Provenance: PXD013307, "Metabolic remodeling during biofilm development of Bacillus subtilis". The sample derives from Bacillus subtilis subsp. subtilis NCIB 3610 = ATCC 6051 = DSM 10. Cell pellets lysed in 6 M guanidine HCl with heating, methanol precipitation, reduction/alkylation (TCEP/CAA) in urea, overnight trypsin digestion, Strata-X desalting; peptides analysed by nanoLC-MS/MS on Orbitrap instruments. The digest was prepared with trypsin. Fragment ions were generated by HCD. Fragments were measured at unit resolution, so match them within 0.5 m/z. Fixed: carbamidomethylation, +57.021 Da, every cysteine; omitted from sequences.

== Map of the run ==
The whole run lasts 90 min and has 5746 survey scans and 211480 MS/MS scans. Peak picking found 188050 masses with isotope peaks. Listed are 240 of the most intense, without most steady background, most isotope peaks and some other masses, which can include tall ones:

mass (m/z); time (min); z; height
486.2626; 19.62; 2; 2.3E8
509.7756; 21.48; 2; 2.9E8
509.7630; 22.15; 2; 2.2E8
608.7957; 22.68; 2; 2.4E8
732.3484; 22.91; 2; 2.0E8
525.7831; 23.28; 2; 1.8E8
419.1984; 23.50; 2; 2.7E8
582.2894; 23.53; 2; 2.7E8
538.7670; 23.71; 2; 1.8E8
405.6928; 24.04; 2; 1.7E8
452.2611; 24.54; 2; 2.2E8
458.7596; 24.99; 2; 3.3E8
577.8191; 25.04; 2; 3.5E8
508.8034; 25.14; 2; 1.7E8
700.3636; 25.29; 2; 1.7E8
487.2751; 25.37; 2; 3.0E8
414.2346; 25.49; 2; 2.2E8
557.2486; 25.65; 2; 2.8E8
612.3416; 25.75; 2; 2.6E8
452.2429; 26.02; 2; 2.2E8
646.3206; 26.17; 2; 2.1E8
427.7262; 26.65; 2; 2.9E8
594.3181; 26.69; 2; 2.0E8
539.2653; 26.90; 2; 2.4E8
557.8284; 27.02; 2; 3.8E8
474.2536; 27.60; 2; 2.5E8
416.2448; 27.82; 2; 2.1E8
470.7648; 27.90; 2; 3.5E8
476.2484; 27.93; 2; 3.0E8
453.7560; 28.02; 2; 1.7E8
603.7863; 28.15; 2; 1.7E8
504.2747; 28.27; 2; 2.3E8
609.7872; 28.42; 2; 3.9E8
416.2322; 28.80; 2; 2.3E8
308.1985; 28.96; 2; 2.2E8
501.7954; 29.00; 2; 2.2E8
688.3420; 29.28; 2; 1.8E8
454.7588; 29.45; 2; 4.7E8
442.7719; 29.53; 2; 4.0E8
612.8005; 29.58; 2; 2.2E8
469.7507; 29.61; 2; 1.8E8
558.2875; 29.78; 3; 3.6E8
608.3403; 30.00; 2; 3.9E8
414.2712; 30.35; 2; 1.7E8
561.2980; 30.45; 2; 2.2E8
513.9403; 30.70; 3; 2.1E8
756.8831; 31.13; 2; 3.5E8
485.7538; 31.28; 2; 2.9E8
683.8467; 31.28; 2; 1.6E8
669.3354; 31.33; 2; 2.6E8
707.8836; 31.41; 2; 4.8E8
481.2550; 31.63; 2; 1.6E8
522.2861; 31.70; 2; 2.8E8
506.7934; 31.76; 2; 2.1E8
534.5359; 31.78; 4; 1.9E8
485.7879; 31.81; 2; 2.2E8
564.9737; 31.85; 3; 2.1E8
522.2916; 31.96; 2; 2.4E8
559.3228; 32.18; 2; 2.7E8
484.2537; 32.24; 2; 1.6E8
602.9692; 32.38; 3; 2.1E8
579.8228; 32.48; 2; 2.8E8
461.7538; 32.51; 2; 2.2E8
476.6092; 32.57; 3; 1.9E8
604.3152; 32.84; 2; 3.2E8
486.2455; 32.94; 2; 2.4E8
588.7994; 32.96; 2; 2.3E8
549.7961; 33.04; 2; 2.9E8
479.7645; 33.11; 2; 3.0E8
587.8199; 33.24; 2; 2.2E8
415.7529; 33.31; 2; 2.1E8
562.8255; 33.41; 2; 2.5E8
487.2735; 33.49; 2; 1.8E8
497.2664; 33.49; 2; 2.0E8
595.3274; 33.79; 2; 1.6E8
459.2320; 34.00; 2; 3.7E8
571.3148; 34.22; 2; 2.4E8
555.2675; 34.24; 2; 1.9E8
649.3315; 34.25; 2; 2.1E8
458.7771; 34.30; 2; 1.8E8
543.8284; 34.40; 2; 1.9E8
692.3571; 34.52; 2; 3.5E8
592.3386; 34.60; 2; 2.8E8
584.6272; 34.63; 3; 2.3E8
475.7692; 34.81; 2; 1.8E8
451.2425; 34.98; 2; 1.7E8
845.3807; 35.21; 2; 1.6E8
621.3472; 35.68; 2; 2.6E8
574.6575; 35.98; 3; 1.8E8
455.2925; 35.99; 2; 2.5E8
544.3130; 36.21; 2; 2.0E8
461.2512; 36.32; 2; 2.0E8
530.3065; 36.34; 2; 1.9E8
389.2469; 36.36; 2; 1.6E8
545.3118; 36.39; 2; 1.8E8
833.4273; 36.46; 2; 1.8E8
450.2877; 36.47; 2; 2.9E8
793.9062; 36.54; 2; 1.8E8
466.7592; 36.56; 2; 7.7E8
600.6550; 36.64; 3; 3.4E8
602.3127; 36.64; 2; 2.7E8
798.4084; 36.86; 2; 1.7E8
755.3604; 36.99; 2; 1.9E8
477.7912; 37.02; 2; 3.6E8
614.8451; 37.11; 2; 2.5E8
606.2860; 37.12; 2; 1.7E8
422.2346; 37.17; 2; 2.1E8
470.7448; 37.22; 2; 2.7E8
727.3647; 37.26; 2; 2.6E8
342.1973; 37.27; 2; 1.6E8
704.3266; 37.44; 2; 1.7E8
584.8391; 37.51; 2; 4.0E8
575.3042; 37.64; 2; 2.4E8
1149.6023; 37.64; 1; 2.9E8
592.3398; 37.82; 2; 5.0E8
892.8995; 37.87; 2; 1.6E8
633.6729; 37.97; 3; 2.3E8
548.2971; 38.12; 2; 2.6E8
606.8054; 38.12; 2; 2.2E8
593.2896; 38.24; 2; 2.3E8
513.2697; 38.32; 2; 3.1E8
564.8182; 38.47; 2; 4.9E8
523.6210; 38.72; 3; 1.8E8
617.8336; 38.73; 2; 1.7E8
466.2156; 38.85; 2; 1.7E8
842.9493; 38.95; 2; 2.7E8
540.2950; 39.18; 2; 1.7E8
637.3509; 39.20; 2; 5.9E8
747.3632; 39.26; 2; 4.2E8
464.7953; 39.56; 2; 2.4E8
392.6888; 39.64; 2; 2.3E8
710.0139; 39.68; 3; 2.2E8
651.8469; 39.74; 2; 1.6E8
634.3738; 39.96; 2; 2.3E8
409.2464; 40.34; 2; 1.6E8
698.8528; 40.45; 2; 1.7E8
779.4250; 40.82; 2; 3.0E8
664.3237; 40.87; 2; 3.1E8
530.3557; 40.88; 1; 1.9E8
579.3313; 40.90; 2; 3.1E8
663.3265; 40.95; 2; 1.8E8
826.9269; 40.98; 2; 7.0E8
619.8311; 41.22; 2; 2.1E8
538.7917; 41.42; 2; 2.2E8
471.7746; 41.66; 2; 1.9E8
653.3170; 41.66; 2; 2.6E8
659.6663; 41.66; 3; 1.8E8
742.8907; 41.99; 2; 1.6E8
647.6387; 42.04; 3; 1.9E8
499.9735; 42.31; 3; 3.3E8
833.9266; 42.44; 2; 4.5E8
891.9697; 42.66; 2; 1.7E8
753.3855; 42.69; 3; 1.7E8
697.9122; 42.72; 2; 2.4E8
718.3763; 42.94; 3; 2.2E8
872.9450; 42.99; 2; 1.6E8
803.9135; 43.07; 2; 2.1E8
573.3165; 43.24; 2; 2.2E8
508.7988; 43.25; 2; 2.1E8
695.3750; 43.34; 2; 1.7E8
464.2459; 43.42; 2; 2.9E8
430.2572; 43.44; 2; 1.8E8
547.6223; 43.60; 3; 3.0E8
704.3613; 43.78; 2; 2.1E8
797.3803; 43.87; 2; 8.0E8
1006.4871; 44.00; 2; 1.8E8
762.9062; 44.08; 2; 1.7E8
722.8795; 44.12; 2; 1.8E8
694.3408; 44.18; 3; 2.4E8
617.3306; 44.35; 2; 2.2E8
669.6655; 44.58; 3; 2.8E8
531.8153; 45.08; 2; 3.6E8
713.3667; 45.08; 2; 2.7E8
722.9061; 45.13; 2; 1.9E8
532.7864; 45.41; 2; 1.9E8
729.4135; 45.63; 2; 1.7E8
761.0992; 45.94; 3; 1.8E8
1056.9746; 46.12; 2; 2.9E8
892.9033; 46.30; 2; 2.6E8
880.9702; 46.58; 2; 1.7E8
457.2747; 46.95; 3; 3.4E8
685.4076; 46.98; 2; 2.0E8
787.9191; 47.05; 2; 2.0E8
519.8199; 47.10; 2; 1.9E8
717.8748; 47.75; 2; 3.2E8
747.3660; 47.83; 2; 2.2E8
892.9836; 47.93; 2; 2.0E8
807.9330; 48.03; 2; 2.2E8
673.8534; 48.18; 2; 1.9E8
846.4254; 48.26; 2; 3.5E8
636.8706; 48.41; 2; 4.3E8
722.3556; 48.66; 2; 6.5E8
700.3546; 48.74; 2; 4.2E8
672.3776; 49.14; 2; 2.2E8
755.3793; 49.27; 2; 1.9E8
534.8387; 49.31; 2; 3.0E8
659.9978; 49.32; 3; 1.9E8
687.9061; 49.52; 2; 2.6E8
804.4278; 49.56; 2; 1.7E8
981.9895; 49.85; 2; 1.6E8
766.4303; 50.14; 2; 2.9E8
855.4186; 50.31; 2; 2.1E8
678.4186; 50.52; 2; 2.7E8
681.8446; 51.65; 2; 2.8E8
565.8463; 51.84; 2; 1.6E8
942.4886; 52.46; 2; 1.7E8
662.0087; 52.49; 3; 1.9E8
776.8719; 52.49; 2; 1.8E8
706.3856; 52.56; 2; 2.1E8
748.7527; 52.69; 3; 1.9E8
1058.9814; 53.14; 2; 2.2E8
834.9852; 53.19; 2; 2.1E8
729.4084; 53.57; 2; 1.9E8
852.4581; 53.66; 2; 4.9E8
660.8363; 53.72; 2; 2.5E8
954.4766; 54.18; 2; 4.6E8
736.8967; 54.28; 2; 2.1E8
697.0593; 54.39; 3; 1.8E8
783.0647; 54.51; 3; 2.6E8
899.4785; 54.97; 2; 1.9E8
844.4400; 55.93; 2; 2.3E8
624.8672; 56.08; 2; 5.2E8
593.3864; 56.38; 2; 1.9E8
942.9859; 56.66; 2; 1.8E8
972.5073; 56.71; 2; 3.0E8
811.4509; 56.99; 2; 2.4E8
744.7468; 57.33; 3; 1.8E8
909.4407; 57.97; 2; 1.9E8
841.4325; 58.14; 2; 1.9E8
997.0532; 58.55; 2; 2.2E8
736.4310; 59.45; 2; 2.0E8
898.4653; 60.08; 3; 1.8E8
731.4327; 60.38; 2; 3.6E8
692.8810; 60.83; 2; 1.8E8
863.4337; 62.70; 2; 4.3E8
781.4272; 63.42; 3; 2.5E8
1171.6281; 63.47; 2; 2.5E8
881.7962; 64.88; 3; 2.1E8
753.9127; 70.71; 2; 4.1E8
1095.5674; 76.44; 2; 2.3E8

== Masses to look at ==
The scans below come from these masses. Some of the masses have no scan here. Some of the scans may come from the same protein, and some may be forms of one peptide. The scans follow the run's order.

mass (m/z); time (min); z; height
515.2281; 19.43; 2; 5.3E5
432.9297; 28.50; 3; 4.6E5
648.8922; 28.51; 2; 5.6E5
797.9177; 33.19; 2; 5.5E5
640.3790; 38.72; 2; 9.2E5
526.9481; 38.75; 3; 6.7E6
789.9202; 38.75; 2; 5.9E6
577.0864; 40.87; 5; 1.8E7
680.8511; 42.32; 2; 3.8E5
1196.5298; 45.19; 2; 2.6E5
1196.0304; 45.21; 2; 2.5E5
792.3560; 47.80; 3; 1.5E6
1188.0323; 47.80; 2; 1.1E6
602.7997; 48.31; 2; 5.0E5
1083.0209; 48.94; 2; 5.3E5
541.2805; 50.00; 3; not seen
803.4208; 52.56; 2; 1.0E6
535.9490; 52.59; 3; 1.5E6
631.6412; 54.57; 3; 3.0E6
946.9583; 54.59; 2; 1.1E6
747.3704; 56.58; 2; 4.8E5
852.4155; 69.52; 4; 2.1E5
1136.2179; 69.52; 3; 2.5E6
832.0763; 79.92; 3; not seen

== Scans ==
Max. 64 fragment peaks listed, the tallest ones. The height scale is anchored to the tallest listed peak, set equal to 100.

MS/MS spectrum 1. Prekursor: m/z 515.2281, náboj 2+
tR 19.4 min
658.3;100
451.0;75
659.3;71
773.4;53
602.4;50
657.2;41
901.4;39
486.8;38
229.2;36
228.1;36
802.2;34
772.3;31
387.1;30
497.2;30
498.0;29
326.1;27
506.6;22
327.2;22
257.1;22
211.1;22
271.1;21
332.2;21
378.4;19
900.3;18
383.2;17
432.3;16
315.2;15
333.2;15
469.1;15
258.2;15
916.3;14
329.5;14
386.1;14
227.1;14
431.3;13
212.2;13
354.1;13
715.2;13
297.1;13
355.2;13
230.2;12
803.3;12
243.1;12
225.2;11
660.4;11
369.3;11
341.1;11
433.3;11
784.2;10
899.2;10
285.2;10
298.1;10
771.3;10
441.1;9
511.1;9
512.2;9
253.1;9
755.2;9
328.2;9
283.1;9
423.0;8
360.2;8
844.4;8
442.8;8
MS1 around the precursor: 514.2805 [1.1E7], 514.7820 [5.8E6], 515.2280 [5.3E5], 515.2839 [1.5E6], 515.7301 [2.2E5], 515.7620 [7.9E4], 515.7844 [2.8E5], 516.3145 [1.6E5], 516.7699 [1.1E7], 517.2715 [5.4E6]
Likeliest peptide: LNSLSEDHD, 99%
From: Uncharacterized protein YqjU (yqjU, P54558)
Ions assigned: 211.1 (b2-NH3), 228.1 (b2), 253.1 (y2-H2O), 271.1 (y2), 297.1 (b3-H2O), 315.2 (b3), 386.1 (y3), 497.2 (b5-H2O or y4-H2O), 602.4 (y5), 715.2 (y6), 802.2 (y7), 803.3 (y7 isotope), 916.3 (y8)

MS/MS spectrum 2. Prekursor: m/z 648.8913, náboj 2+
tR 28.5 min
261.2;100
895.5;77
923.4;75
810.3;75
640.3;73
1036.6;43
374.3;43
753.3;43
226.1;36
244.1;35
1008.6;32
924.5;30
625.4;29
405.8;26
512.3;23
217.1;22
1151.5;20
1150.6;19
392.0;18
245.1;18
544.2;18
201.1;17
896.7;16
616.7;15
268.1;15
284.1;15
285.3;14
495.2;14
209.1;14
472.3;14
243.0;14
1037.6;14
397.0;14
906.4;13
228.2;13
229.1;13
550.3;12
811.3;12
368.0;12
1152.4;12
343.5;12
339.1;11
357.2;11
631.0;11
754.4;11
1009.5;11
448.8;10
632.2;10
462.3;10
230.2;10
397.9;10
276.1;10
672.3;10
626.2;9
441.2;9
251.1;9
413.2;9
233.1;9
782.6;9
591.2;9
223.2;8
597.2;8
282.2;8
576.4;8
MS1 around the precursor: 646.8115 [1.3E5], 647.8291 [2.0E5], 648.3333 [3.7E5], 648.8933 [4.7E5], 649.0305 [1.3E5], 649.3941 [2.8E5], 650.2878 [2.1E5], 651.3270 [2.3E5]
Likeliest peptide: QRQVIQGIINK, 99%
From: Polyisoprenyl-teichoic acid--peptidoglycan teichoic acid transferase TagU (tagU, Q02115)
Ions assigned: 243.0 (y2-H2O), 244.1 (y2-NH3), 261.2 (y2), 268.1 (b2-NH3), 357.2 (y3-NH3), 374.3 (y3), 413.2 (b3), 495.2 (b4-NH3), 512.3 (b4), 544.2 (y5), 625.4 (b5), 626.2 (b5 isotope), 640.3 (prec-H2O²⁺), 672.3 (y6), 753.3 (b6), 754.4 (b6 isotope), 810.3 (b7), 811.3 (b7 isotope), 906.4 (b8-NH3), 923.4 (b8), 924.5 (b8 isotope), 1036.6 (b9), 1037.6 (b9 isotope), 1150.6 (b10)

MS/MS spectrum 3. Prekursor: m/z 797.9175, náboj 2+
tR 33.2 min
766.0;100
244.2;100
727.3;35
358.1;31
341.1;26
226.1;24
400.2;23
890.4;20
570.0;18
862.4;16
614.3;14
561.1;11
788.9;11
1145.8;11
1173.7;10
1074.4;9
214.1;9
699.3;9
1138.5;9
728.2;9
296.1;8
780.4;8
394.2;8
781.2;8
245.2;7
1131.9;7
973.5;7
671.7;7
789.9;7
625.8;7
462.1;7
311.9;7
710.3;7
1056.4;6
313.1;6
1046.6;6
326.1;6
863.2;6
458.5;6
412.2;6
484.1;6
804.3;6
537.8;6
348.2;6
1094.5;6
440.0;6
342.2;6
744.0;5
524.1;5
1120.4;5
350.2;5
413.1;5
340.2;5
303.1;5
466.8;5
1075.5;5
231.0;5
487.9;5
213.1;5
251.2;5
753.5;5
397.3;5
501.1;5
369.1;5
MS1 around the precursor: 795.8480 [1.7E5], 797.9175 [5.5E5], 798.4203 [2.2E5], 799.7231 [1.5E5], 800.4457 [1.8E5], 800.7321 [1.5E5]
Likeliest peptide: GRADTLIYM[Oxidation]TVNPK, 99%
From: Polyisoprenyl-teichoic acid--peptidoglycan teichoic acid transferase TagU (tagU, Q02115)
Ions assigned: 214.1 (b2), 226.1 (y2-H2O), 244.2 (y2), 340.2 (y3-H2O), 341.1 (y3-NH3), 358.1 (y3), 400.2 (b4), 484.1 (b5-NH3), 501.1 (b5), 570.0 (b10²⁺), 614.3 (b6), 710.3 (b7-NH3), 727.3 (b7), 728.2 (b7 isotope), 788.9 (prec-H2O²⁺), 862.4 (a8), 890.4 (b8), 1094.5 (y9), 1120.4 (b10-H2O), 1138.5 (b10)

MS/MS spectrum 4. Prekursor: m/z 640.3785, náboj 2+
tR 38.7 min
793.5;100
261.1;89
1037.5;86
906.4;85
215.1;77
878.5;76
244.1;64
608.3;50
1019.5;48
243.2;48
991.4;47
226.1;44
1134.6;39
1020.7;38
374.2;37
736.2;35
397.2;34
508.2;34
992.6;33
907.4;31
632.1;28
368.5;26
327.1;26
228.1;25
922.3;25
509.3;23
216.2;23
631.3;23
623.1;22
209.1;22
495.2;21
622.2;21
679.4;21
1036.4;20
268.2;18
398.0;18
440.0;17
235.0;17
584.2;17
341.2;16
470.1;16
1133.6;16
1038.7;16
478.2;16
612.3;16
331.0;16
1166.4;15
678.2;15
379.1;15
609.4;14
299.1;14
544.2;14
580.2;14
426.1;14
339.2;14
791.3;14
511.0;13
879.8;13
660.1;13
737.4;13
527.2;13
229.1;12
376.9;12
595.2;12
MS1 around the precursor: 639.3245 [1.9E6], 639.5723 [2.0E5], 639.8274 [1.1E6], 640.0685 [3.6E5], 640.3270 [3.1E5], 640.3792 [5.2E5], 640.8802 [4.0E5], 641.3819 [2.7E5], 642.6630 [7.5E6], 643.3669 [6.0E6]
Relative to scan 2, the neutral mass is about 17.03 Da lighter. Shared peaks include that scan's y2, y3 and y5. Moved by the same mass: that scan's b4 to 495.2, b5 to 608.3, b6 to 736.2, b8 to 906.4, b9 to 1019.5.
Likeliest peptide: [Gln->pyro-Glu]-QRQVIQGIINK, 99%
From: Polyisoprenyl-teichoic acid--peptidoglycan teichoic acid transferase TagU (tagU, Q02115)
Ions assigned: 261.1 (y2), 268.2 (b2), 374.2 (y3), 379.1 (b3-NH3), 397.2 (b7²⁺), 478.2 (b4-NH3), 495.2 (b4), 544.2 (y5), 580.2 (a5), 608.3 (b5), 609.4 (b5 isotope), 631.3 (prec-H2O²⁺), 736.2 (b6), 737.4 (b6 isotope), 906.4 (b8), 907.4 (b8 isotope), 1019.5 (b9), 1133.6 (b10)

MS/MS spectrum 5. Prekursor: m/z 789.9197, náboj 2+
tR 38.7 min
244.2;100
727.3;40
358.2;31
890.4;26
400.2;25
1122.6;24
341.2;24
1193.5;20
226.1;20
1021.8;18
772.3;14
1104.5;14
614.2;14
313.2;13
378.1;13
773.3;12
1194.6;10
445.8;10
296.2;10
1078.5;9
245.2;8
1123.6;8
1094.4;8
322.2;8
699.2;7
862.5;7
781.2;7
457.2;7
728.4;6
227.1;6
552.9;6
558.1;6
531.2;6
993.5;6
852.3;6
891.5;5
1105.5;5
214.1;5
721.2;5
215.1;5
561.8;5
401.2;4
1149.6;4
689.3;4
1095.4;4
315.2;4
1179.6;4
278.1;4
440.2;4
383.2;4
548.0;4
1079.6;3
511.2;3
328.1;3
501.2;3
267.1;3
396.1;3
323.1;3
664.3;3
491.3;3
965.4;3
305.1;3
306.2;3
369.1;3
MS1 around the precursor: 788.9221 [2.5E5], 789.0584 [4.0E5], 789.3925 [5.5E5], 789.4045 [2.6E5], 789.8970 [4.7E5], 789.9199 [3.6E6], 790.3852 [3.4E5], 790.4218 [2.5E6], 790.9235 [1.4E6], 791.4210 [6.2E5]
Against scan 3, the neutral mass is about 16.00 Da lighter. The peaks in common include that scan's b2, b4, b5, b6, b7, b8, y2 and y3. Shifted by that mass: scan 3's b10 to 1122.6, y9 to 1078.5.
Likeliest peptide: GRADTLIYMTVNPK, 99%
From: Polyisoprenyl-teichoic acid--peptidoglycan teichoic acid transferase TagU (tagU, Q02115)
Ions assigned: 214.1 (b2), 226.1 (y2-H2O), 244.2 (y2), 267.1 (b3-H2O), 341.2 (y3-NH3), 358.2 (y3), 383.2 (b4-NH3), 400.2 (b4), 401.2 (b4 isotope), 440.2 (y4-NH3), 445.8 (b8²⁺), 457.2 (y4), 501.2 (b5), 614.2 (b6), 689.3 (y6), 727.3 (b7), 728.4 (b7 isotope), 852.3 (y7), 862.5 (a8), 890.4 (b8), 891.5 (b8 isotope), 965.4 (y8), 993.5 (a9), 1078.5 (y9), 1079.6 (y9 isotope), 1104.5 (b10-H2O), 1122.6 (b10), 1123.6 (b10 isotope), 1179.6 (y10)

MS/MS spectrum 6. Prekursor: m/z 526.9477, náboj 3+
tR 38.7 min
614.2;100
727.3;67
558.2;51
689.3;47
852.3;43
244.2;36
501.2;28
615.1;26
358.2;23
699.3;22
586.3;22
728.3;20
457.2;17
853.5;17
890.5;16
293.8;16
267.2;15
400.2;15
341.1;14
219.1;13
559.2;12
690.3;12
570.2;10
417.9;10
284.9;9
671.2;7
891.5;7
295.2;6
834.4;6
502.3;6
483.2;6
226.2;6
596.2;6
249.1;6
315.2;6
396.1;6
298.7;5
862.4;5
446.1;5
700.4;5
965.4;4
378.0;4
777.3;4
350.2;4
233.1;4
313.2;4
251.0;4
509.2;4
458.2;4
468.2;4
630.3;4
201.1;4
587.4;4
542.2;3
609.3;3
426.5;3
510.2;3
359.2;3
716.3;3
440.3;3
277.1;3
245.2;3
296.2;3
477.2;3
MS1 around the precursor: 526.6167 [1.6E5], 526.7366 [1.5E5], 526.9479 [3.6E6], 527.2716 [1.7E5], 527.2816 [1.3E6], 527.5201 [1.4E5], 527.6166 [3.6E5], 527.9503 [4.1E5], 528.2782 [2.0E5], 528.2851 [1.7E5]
The same neutral mass as scan 5, at another charge and at about the same time. Recurring here: scan 5's b7, b8, y2, y3, y4, y6, y7 and y8.
Likeliest peptide: GRADTLIYMTVNPK, 99%
From: Polyisoprenyl-teichoic acid--peptidoglycan teichoic acid transferase TagU (tagU, Q02115)
Ions assigned: 244.2 (y2), 251.0 (b5²⁺), 267.2 (b3-H2O), 341.1 (y3-NH3), 358.2 (y3), 359.2 (y3 isotope), 400.2 (b4), 457.2 (y4), 458.2 (y4 isotope), 501.2 (b5), 502.3 (b5 isotope), 558.2 (y5), 559.2 (y5 isotope), 586.3 (a6), 596.2 (b6-H2O), 614.2 (b6), 615.1 (b6 isotope), 689.3 (y6), 690.3 (y6 isotope), 727.3 (b7), 728.3 (b7 isotope), 834.4 (y7-H2O), 852.3 (y7), 853.5 (y7 isotope), 890.5 (b8), 891.5 (b8 isotope), 965.4 (y8)

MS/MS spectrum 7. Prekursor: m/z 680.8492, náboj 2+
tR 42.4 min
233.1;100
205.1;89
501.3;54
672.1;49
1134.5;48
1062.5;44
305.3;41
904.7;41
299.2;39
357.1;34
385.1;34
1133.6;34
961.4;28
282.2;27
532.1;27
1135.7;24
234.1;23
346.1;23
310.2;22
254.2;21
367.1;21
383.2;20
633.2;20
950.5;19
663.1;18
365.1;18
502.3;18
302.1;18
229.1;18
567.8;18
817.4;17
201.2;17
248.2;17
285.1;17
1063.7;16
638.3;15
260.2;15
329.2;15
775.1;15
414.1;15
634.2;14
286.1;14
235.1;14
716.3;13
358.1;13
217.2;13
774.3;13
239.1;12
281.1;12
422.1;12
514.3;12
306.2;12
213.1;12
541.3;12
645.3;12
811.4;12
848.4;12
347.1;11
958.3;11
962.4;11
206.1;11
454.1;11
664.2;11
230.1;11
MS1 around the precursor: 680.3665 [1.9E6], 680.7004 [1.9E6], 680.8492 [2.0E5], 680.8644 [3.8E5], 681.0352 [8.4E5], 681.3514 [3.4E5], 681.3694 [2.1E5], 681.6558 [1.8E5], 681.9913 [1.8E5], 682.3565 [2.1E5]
Likeliest peptide: unassigned

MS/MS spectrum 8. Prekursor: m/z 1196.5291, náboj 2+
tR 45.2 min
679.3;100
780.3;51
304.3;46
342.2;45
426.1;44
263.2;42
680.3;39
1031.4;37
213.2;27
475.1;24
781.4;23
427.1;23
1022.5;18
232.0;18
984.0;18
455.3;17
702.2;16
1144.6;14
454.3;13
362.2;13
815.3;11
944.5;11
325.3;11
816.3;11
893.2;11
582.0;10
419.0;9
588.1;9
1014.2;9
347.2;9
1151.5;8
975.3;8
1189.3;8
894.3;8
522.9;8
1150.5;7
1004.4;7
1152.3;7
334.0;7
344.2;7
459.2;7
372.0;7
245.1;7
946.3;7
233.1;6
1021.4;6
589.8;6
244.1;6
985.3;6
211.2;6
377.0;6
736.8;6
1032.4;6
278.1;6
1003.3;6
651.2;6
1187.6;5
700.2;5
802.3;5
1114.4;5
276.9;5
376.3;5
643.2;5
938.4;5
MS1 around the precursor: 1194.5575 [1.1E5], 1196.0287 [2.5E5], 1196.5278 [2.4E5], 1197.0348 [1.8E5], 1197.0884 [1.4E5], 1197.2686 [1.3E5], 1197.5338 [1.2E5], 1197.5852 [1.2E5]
Likeliest peptide: M[Oxidation]DYPLNEQSFEQITPYDER as its M+1 isotope, 75%; alternatively M[Oxidation]DYPLN[Deamidated]EQSFEQITPYDER, 15%; alternatively M[Oxidation]DYPLNEQSFEQ[Deamidated]ITPYDER, 5%
Either deamidation, or the instrument picked a heavier isotope.
From: Spore coat protein T (cotT, P11863)
Ions assigned, assuming the first: 245.1 (b2-H2O), 263.2 (b2), 304.3 (y2), 419.0 (y3), 426.1 (b3), 582.0 (y4), 679.3 (y5), 680.3 (y5 isotope), 780.3 (y6), 781.4 (y6 isotope), 893.2 (y7), 1004.4 (y8-NH3), 1021.4 (y8), 1150.5 (y9)

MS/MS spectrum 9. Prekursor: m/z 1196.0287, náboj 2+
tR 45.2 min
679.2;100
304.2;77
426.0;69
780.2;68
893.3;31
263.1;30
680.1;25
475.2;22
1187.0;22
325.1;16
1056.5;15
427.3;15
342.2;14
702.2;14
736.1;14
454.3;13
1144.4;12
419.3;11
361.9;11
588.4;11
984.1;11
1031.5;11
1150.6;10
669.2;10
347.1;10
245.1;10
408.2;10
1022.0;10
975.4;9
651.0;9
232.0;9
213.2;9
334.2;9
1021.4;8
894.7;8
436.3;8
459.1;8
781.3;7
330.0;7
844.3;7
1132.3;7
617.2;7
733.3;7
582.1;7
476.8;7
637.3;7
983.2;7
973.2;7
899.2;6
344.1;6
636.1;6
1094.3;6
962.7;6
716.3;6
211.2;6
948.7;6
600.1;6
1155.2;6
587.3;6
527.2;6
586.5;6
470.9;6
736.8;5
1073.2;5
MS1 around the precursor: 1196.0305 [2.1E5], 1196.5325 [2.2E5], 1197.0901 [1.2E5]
Likeliest peptide: M[Oxidation]DYPLNEQSFEQITPYDER, 99%
From: Spore coat protein T (cotT, P11863)
Ions assigned: 245.1 (b2-H2O), 263.1 (b2), 304.2 (y2), 408.2 (b3-H2O), 419.3 (y3), 426.0 (b3), 582.1 (y4), 636.1 (b5), 679.2 (y5), 680.1 (y5 isotope), 733.3 (b6-NH3), 780.2 (y6), 781.3 (y6 isotope), 893.3 (y7), 1021.4 (y8), 1094.3 (b9), 1150.6 (y9), 1187.0 (prec-H2O²⁺)

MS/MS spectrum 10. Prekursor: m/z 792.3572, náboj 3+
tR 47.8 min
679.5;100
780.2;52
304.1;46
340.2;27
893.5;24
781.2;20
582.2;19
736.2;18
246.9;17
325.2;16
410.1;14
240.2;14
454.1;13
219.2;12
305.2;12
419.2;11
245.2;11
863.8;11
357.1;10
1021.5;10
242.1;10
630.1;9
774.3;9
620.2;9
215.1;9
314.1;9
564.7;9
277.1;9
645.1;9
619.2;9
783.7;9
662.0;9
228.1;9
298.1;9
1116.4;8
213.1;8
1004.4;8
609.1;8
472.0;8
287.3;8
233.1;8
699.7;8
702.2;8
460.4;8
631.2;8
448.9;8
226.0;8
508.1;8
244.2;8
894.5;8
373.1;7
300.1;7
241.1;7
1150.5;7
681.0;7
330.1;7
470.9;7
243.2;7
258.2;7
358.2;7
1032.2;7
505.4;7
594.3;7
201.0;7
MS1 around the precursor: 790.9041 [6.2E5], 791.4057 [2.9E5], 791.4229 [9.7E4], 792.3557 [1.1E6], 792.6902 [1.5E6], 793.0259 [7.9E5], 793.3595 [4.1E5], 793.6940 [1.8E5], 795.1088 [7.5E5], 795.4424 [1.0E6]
Against scan 9, the neutral mass is about 15.99 Da lighter. Recurring here: that scan's y2, y3, y4, y5, y6, y7, y8 and y9. Shifted by that mass: that scan's b2 to 246.9, b3 to 410.1, b5 to 620.2.
Likeliest peptide: MDYPLNEQSFEQITPYDER, 99%
From: Spore coat protein T (cotT, P11863)
Ions assigned: 219.2 (a2), 246.9 (b2), 304.1 (y2), 340.2 (y5²⁺), 410.1 (b3), 419.2 (y3), 582.2 (y4), 620.2 (b5), 679.5 (y5), 780.2 (y6), 781.2 (y6 isotope), 893.5 (y7), 894.5 (y7 isotope), 1004.4 (y8-NH3), 1021.5 (y8), 1150.5 (y9)

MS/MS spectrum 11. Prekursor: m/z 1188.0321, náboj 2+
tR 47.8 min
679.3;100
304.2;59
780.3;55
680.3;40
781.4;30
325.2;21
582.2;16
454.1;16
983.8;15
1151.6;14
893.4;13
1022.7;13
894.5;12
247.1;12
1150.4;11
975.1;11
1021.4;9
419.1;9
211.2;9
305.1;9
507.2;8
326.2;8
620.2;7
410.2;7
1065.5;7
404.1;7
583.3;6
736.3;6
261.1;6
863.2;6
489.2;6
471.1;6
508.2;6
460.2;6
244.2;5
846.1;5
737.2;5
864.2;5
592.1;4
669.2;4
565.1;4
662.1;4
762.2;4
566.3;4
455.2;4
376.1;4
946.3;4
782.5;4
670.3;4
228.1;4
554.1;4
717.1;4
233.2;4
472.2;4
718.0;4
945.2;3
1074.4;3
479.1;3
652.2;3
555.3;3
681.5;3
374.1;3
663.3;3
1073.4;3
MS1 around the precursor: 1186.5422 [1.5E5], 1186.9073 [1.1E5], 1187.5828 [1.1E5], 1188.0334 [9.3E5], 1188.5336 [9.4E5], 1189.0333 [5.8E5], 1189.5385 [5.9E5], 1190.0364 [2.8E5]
Same neutral mass as scan 10, in a different charge state and at about the same time. Shared peaks include that scan's y2, y3, y4, y5, y6, y7, y8 and y9.
Likeliest peptide: MDYPLNEQSFEQITPYDER, 99%
From: Spore coat protein T (cotT, P11863)
Ions assigned: 247.1 (b2), 304.2 (y2), 410.2 (b3), 419.1 (y3), 479.1 (a4), 489.2 (b4-H2O), 507.2 (b4), 565.1 (y4-NH3), 582.2 (y4), 583.3 (y4 isotope), 620.2 (b5), 679.3 (y5), 680.3 (y5 isotope), 780.3 (y6), 781.4 (y6 isotope), 863.2 (b7), 893.4 (y7), 983.8 (y16²⁺), 1021.4 (y8), 1150.4 (y9)

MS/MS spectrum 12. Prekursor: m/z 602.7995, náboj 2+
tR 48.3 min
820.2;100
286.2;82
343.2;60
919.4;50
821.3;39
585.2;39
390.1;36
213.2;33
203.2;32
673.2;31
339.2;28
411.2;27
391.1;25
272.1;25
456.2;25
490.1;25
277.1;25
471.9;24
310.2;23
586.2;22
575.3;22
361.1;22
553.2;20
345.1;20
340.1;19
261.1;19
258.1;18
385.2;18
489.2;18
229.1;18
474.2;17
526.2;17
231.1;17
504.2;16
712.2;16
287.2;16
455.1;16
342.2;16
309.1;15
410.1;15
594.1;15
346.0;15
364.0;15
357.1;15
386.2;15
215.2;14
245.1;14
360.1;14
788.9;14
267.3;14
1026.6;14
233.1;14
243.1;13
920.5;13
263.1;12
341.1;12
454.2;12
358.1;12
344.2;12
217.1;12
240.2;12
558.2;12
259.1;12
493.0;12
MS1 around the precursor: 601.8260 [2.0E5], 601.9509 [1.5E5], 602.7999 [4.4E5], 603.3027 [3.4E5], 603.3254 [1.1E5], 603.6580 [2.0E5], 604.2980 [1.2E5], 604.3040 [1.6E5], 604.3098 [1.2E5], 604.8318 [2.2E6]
Likeliest peptide: GDLVFFDTYK, 99%
From: Peptidoglycan DL-endopeptidase CwlO (cwlO, P40767)
Ions assigned: 258.1 (a3), 286.2 (b3), 310.2 (y2), 357.1 (a4), 385.2 (b4), 411.2 (y3), 526.2 (y4), 673.2 (y5), 820.2 (y6), 821.3 (y6 isotope), 919.4 (y7), 920.5 (y7 isotope)

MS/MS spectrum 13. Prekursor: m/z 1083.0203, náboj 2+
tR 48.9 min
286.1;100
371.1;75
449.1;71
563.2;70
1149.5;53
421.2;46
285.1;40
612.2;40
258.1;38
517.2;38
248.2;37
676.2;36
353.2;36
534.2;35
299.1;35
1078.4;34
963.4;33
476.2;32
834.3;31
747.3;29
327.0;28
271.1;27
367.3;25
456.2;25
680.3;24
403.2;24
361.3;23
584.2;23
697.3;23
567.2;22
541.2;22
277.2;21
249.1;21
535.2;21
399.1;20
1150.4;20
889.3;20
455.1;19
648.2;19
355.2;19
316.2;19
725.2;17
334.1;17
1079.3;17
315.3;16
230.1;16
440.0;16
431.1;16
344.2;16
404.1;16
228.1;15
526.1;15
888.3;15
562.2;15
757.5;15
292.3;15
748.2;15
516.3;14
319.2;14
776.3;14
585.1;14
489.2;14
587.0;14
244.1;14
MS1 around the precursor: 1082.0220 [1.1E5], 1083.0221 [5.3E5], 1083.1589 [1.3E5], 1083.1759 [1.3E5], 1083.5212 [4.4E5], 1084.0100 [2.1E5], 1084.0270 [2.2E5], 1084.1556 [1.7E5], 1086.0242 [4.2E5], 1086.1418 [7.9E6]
Likeliest peptide: IN[Deamidated]GIYYYQADESALSDITK, 85%
From: Polyisoprenyl-teichoic acid--peptidoglycan teichoic acid transferase TagU (tagU, Q02115)
Ions assigned: 248.2 (y2), 258.1 (a3), 286.1 (b3), 361.3 (y3), 371.1 (a4), 399.1 (b4), 476.2 (y4), 534.2 (a5), 562.2 (b5), 563.2 (y5), 676.2 (y6), 697.3 (a6), 725.2 (b6), 747.3 (y7), 748.2 (y7 isotope), 834.3 (y8), 888.3 (b7), 963.4 (y9), 1078.4 (y10), 1079.3 (y10 isotope), 1149.5 (y11), 1150.4 (y11 isotope)

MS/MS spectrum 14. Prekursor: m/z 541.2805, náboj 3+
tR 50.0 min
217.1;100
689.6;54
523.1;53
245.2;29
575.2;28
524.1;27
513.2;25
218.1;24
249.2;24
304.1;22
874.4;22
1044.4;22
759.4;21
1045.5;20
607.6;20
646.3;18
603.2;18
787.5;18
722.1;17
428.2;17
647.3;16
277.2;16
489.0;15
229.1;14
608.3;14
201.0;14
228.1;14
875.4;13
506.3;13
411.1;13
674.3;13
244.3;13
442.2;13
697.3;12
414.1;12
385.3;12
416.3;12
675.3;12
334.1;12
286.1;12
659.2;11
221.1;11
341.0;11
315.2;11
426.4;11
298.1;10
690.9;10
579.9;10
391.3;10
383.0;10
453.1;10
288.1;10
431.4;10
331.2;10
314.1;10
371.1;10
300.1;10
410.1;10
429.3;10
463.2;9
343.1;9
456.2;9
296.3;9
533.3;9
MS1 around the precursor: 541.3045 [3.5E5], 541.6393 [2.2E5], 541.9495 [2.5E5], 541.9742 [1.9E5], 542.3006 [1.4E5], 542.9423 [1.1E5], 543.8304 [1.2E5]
Likeliest peptide: KDPFSVLIM[Oxidation]GVDER, 99%
From: Polyisoprenyl-teichoic acid--peptidoglycan teichoic acid transferase TagU (tagU, Q02115)
Ions assigned: 288.1 (b5²⁺ or y5²⁺), 304.1 (y2), 575.2 (y5 or b5), 646.3 (a6), 674.3 (b6), 689.6 (y12²⁺), 722.1 (y6)

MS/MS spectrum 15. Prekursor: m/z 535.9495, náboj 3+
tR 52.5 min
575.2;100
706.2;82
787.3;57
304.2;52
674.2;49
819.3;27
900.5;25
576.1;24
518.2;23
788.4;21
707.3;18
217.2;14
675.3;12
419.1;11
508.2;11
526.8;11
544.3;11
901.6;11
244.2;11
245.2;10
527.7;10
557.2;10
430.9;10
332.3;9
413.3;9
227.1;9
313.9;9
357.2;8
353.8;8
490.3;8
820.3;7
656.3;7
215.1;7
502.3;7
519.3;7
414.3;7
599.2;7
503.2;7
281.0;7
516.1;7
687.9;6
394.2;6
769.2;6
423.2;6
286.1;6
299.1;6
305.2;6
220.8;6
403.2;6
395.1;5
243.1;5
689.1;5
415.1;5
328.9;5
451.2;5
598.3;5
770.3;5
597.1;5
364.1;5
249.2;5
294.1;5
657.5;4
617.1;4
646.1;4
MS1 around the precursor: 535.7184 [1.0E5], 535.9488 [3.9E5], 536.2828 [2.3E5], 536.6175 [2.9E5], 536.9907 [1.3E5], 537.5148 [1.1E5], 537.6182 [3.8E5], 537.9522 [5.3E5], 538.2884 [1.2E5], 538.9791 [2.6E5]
Relative to scan 14, the neutral mass is about 15.99 Da lighter. Shared peaks include that scan's b6 and y2. Moved by the same mass: scan 14's y6 to 706.2.
Likeliest peptide: KDPFSVLIMGVDER, 99%
From: Polyisoprenyl-teichoic acid--peptidoglycan teichoic acid transferase TagU (tagU, Q02115)
Ions assigned: 244.2 (b2), 286.1 (y2-H2O), 304.2 (y2), 353.8 (y6²⁺), 394.2 (b7²⁺), 419.1 (y3), 518.2 (y4), 519.3 (y4 isotope), 557.2 (b5-H2O or y5-H2O), 575.2 (y5), 576.1 (y5 isotope), 656.3 (b6-H2O), 674.2 (b6), 675.3 (b6 isotope), 706.2 (y6), 707.3 (y6 isotope), 787.3 (b7), 788.4 (b7 isotope), 819.3 (y7), 820.3 (y7 isotope), 900.5 (b8), 901.6 (b8 isotope)

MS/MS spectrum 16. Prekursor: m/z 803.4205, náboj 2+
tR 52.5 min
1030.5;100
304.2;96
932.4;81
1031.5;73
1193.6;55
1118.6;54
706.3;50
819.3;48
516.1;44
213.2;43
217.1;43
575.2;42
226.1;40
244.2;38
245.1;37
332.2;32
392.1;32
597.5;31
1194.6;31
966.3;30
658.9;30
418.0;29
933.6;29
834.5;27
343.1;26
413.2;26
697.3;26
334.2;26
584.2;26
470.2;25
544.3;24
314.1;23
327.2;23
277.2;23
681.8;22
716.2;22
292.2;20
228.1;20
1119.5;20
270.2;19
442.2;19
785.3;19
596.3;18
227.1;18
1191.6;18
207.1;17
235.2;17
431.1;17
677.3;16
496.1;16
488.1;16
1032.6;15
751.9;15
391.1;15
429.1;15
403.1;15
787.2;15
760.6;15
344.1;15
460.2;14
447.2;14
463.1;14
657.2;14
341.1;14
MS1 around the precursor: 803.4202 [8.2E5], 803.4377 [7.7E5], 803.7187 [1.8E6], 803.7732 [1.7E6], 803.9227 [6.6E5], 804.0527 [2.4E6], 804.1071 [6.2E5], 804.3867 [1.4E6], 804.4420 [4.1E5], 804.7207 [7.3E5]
The same neutral mass as scan 15, in a different charge state and at about the same time. Shared peaks include scan 15's b2, y2, y6 and y7.
Likeliest peptide: KDPFSVLIMGVDER, 99%
From: Polyisoprenyl-teichoic acid--peptidoglycan teichoic acid transferase TagU (tagU, Q02115)
Ions assigned: 226.1 (b2-H2O), 244.2 (b2), 304.2 (y2), 341.1 (b3), 460.2 (a4), 470.2 (b4-H2O), 488.1 (b4), 575.2 (y5 or b5), 657.2 (b6-NH3), 681.8 (y12²⁺), 706.3 (y6), 819.3 (y7), 932.4 (y8), 933.6 (y8 isotope), 1118.6 (y10), 1119.5 (y10 isotope)

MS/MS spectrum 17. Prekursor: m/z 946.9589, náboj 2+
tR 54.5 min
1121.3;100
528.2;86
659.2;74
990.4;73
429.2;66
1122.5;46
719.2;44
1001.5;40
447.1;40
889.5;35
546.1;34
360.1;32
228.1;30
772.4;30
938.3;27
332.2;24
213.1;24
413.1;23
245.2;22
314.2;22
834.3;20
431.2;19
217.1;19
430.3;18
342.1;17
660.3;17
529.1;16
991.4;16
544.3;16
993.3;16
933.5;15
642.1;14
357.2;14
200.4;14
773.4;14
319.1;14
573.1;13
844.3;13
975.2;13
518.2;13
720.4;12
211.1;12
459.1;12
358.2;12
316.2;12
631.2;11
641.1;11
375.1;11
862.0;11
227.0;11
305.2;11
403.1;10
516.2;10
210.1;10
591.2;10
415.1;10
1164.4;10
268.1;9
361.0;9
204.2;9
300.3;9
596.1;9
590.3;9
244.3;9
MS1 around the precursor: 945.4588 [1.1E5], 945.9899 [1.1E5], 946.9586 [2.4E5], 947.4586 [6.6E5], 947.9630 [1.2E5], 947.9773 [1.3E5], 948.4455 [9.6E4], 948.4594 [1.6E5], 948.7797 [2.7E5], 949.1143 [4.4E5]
Likeliest peptide: DPFSVLIMGVDERDGDK, 99%
From: Polyisoprenyl-teichoic acid--peptidoglycan teichoic acid transferase TagU (tagU, Q02115)
Ions assigned: 213.1 (b2), 319.1 (y3), 332.2 (a3), 342.1 (b3-H2O), 360.1 (b3), 361.0 (b3 isotope), 429.2 (b4-H2O), 430.3 (b4-H2O isotope), 447.1 (b4), 518.2 (a5), 528.2 (b5-H2O), 529.1 (b5-H2O isotope), 546.1 (b5), 573.1 (y5-NH3), 590.3 (y5), 631.2 (a6), 659.2 (b6), 660.3 (b6 isotope), 719.2 (y6), 720.4 (y6 isotope), 772.4 (b7), 773.4 (b7 isotope), 834.3 (y7), 889.5 (y16²⁺), 933.5 (y8), 990.4 (y9), 991.4 (y9 isotope), 1121.3 (y10), 1122.5 (y10 isotope)

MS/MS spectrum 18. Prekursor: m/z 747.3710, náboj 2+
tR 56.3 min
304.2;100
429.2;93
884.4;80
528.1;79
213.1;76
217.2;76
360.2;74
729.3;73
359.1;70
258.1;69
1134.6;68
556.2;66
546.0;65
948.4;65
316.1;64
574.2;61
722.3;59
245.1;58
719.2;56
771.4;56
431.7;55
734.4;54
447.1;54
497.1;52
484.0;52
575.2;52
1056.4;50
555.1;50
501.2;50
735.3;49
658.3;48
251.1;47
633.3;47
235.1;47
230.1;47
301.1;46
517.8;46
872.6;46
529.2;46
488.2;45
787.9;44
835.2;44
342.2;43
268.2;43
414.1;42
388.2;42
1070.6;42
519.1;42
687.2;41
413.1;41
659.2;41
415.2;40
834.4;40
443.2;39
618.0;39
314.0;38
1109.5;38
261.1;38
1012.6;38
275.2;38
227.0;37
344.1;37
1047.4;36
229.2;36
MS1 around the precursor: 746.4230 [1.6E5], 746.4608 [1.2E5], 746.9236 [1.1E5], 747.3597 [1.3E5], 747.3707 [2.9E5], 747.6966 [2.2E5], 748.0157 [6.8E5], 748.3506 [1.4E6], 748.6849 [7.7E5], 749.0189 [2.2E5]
Relative to scan 17, this peptide measures about 399.18 Da lighter. The peaks in common include scan 17's b2, b3 and b4. Moved by the same mass: scan 17's y10 to 722.3 (y6 here).
Likeliest peptide: DPFSVLIM[Oxidation]GVDER, 99%
From: Polyisoprenyl-teichoic acid--peptidoglycan teichoic acid transferase TagU (tagU, Q02115)
Ions assigned: 213.1 (b2), 304.2 (y2), 360.2 (b3), 447.1 (b4), 722.3 (y6), 835.2 (y7), 948.4 (y8), 1047.4 (y9), 1134.6 (y10)

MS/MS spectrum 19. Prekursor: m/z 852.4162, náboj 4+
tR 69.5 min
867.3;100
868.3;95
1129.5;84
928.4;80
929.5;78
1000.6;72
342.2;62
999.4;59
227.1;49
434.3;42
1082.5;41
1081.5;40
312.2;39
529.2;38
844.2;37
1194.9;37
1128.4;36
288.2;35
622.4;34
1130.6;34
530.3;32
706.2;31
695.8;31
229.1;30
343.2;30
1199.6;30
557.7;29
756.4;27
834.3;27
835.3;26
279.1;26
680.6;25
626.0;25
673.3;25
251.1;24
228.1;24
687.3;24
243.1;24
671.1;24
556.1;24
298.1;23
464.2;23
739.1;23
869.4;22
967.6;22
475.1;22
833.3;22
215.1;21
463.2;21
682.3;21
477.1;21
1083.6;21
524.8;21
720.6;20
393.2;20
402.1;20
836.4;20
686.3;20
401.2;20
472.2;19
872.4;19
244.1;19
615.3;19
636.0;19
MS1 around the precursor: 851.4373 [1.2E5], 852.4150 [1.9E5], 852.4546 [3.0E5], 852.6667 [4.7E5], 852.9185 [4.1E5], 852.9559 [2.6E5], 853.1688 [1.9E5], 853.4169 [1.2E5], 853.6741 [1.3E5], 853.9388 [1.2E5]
Likeliest peptide: INHSYAFGGTQMTVDTVENFLDVPVDYFVK, 90%
From: Polyisoprenyl-teichoic acid--peptidoglycan teichoic acid transferase TagU (tagU, Q02115)
Ions assigned: 393.2 (y3), 434.3 (y7²⁺ or b4-H2O), 524.8 (b10²⁺), 556.1 (y4), 615.3 (b5), 671.1 (y5), 686.3 (b6), 833.3 (b7), 867.3 (y7), 872.4 (b8-H2O), 967.6 (b18-H2O²⁺), 1081.5 (y9), 1194.9 (y10)

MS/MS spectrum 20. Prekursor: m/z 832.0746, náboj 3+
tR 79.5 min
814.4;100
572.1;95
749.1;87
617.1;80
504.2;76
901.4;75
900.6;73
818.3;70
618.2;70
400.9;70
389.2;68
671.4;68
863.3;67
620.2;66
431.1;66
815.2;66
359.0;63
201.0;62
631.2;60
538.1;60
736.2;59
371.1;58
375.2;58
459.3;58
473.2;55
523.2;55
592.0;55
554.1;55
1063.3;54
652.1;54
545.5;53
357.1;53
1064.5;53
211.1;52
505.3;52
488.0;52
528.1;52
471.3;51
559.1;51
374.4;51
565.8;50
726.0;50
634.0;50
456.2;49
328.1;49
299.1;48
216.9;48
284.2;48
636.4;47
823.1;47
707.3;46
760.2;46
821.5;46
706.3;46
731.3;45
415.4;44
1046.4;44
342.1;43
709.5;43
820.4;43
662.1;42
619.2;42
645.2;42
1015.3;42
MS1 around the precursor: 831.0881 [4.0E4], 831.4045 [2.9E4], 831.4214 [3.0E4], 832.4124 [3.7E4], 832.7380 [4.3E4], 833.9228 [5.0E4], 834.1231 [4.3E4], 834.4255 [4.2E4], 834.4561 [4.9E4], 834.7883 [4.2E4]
Likeliest peptide: VTSQGVDYLAHTRRCPDHEPR, 45%
Ions assigned: 201.0 (b2), 473.2 (b5), 538.1 (y4), 572.1 (b6), 662.1 (y10²⁺)

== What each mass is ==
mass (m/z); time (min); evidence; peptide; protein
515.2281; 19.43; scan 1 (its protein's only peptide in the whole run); LNSLSEDHD; yqjU (rests on one peptide)
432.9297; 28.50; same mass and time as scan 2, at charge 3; QRQVIQGIINK; tagU
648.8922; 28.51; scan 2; QRQVIQGIINK; tagU
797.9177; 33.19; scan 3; GRADTLIYM[Oxidation]TVNPK; tagU
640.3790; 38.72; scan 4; [Gln->pyro-Glu]-QRQVIQGIINK; tagU
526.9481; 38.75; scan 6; GRADTLIYMTVNPK; tagU
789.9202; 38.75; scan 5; GRADTLIYMTVNPK; tagU
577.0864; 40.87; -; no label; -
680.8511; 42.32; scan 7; no label; -
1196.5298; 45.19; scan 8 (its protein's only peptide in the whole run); M[Oxidation]DYPLNEQSFEQITPYDER as its M+1 isotope (uncertain); cotT (rests on one peptide)
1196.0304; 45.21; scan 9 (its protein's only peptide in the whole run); M[Oxidation]DYPLNEQSFEQITPYDER; cotT (rests on one peptide)
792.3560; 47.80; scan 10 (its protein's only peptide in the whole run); MDYPLNEQSFEQITPYDER; cotT (rests on one peptide)
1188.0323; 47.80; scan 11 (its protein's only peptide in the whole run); MDYPLNEQSFEQITPYDER; cotT (rests on one peptide)
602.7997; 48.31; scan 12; GDLVFFDTYK; cwlO
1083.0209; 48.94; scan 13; IN[Deamidated]GIYYYQADESALSDITK; tagU
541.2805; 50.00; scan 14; KDPFSVLIM[Oxidation]GVDER; tagU
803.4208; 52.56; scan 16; KDPFSVLIMGVDER; tagU
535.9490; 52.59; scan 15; KDPFSVLIMGVDER; tagU
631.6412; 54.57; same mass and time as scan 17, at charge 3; DPFSVLIMGVDERDGDK; tagU
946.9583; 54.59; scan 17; DPFSVLIMGVDERDGDK; tagU
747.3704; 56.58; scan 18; DPFSVLIM[Oxidation]GVDER; tagU
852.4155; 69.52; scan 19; INHSYAFGGTQMTVDTVENFLDVPVDYFVK; tagU
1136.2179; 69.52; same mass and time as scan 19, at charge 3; INHSYAFGGTQMTVDTVENFLDVPVDYFVK; tagU
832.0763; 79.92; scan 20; VTSQGVDYLAHTRRCPDHEPR (only a guess); -

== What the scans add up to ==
- Scans 2, 3, 4, 5, 6, 13, 14, 15, 16, 17, 18 and 19: 7 peptides of Polyisoprenyl-teichoic acid--peptidoglycan teichoic acid transferase TagU (tagU, Q02115). These scans cover residues 64-95, 121-150, 214-224 and 280-298 of its 306 residues.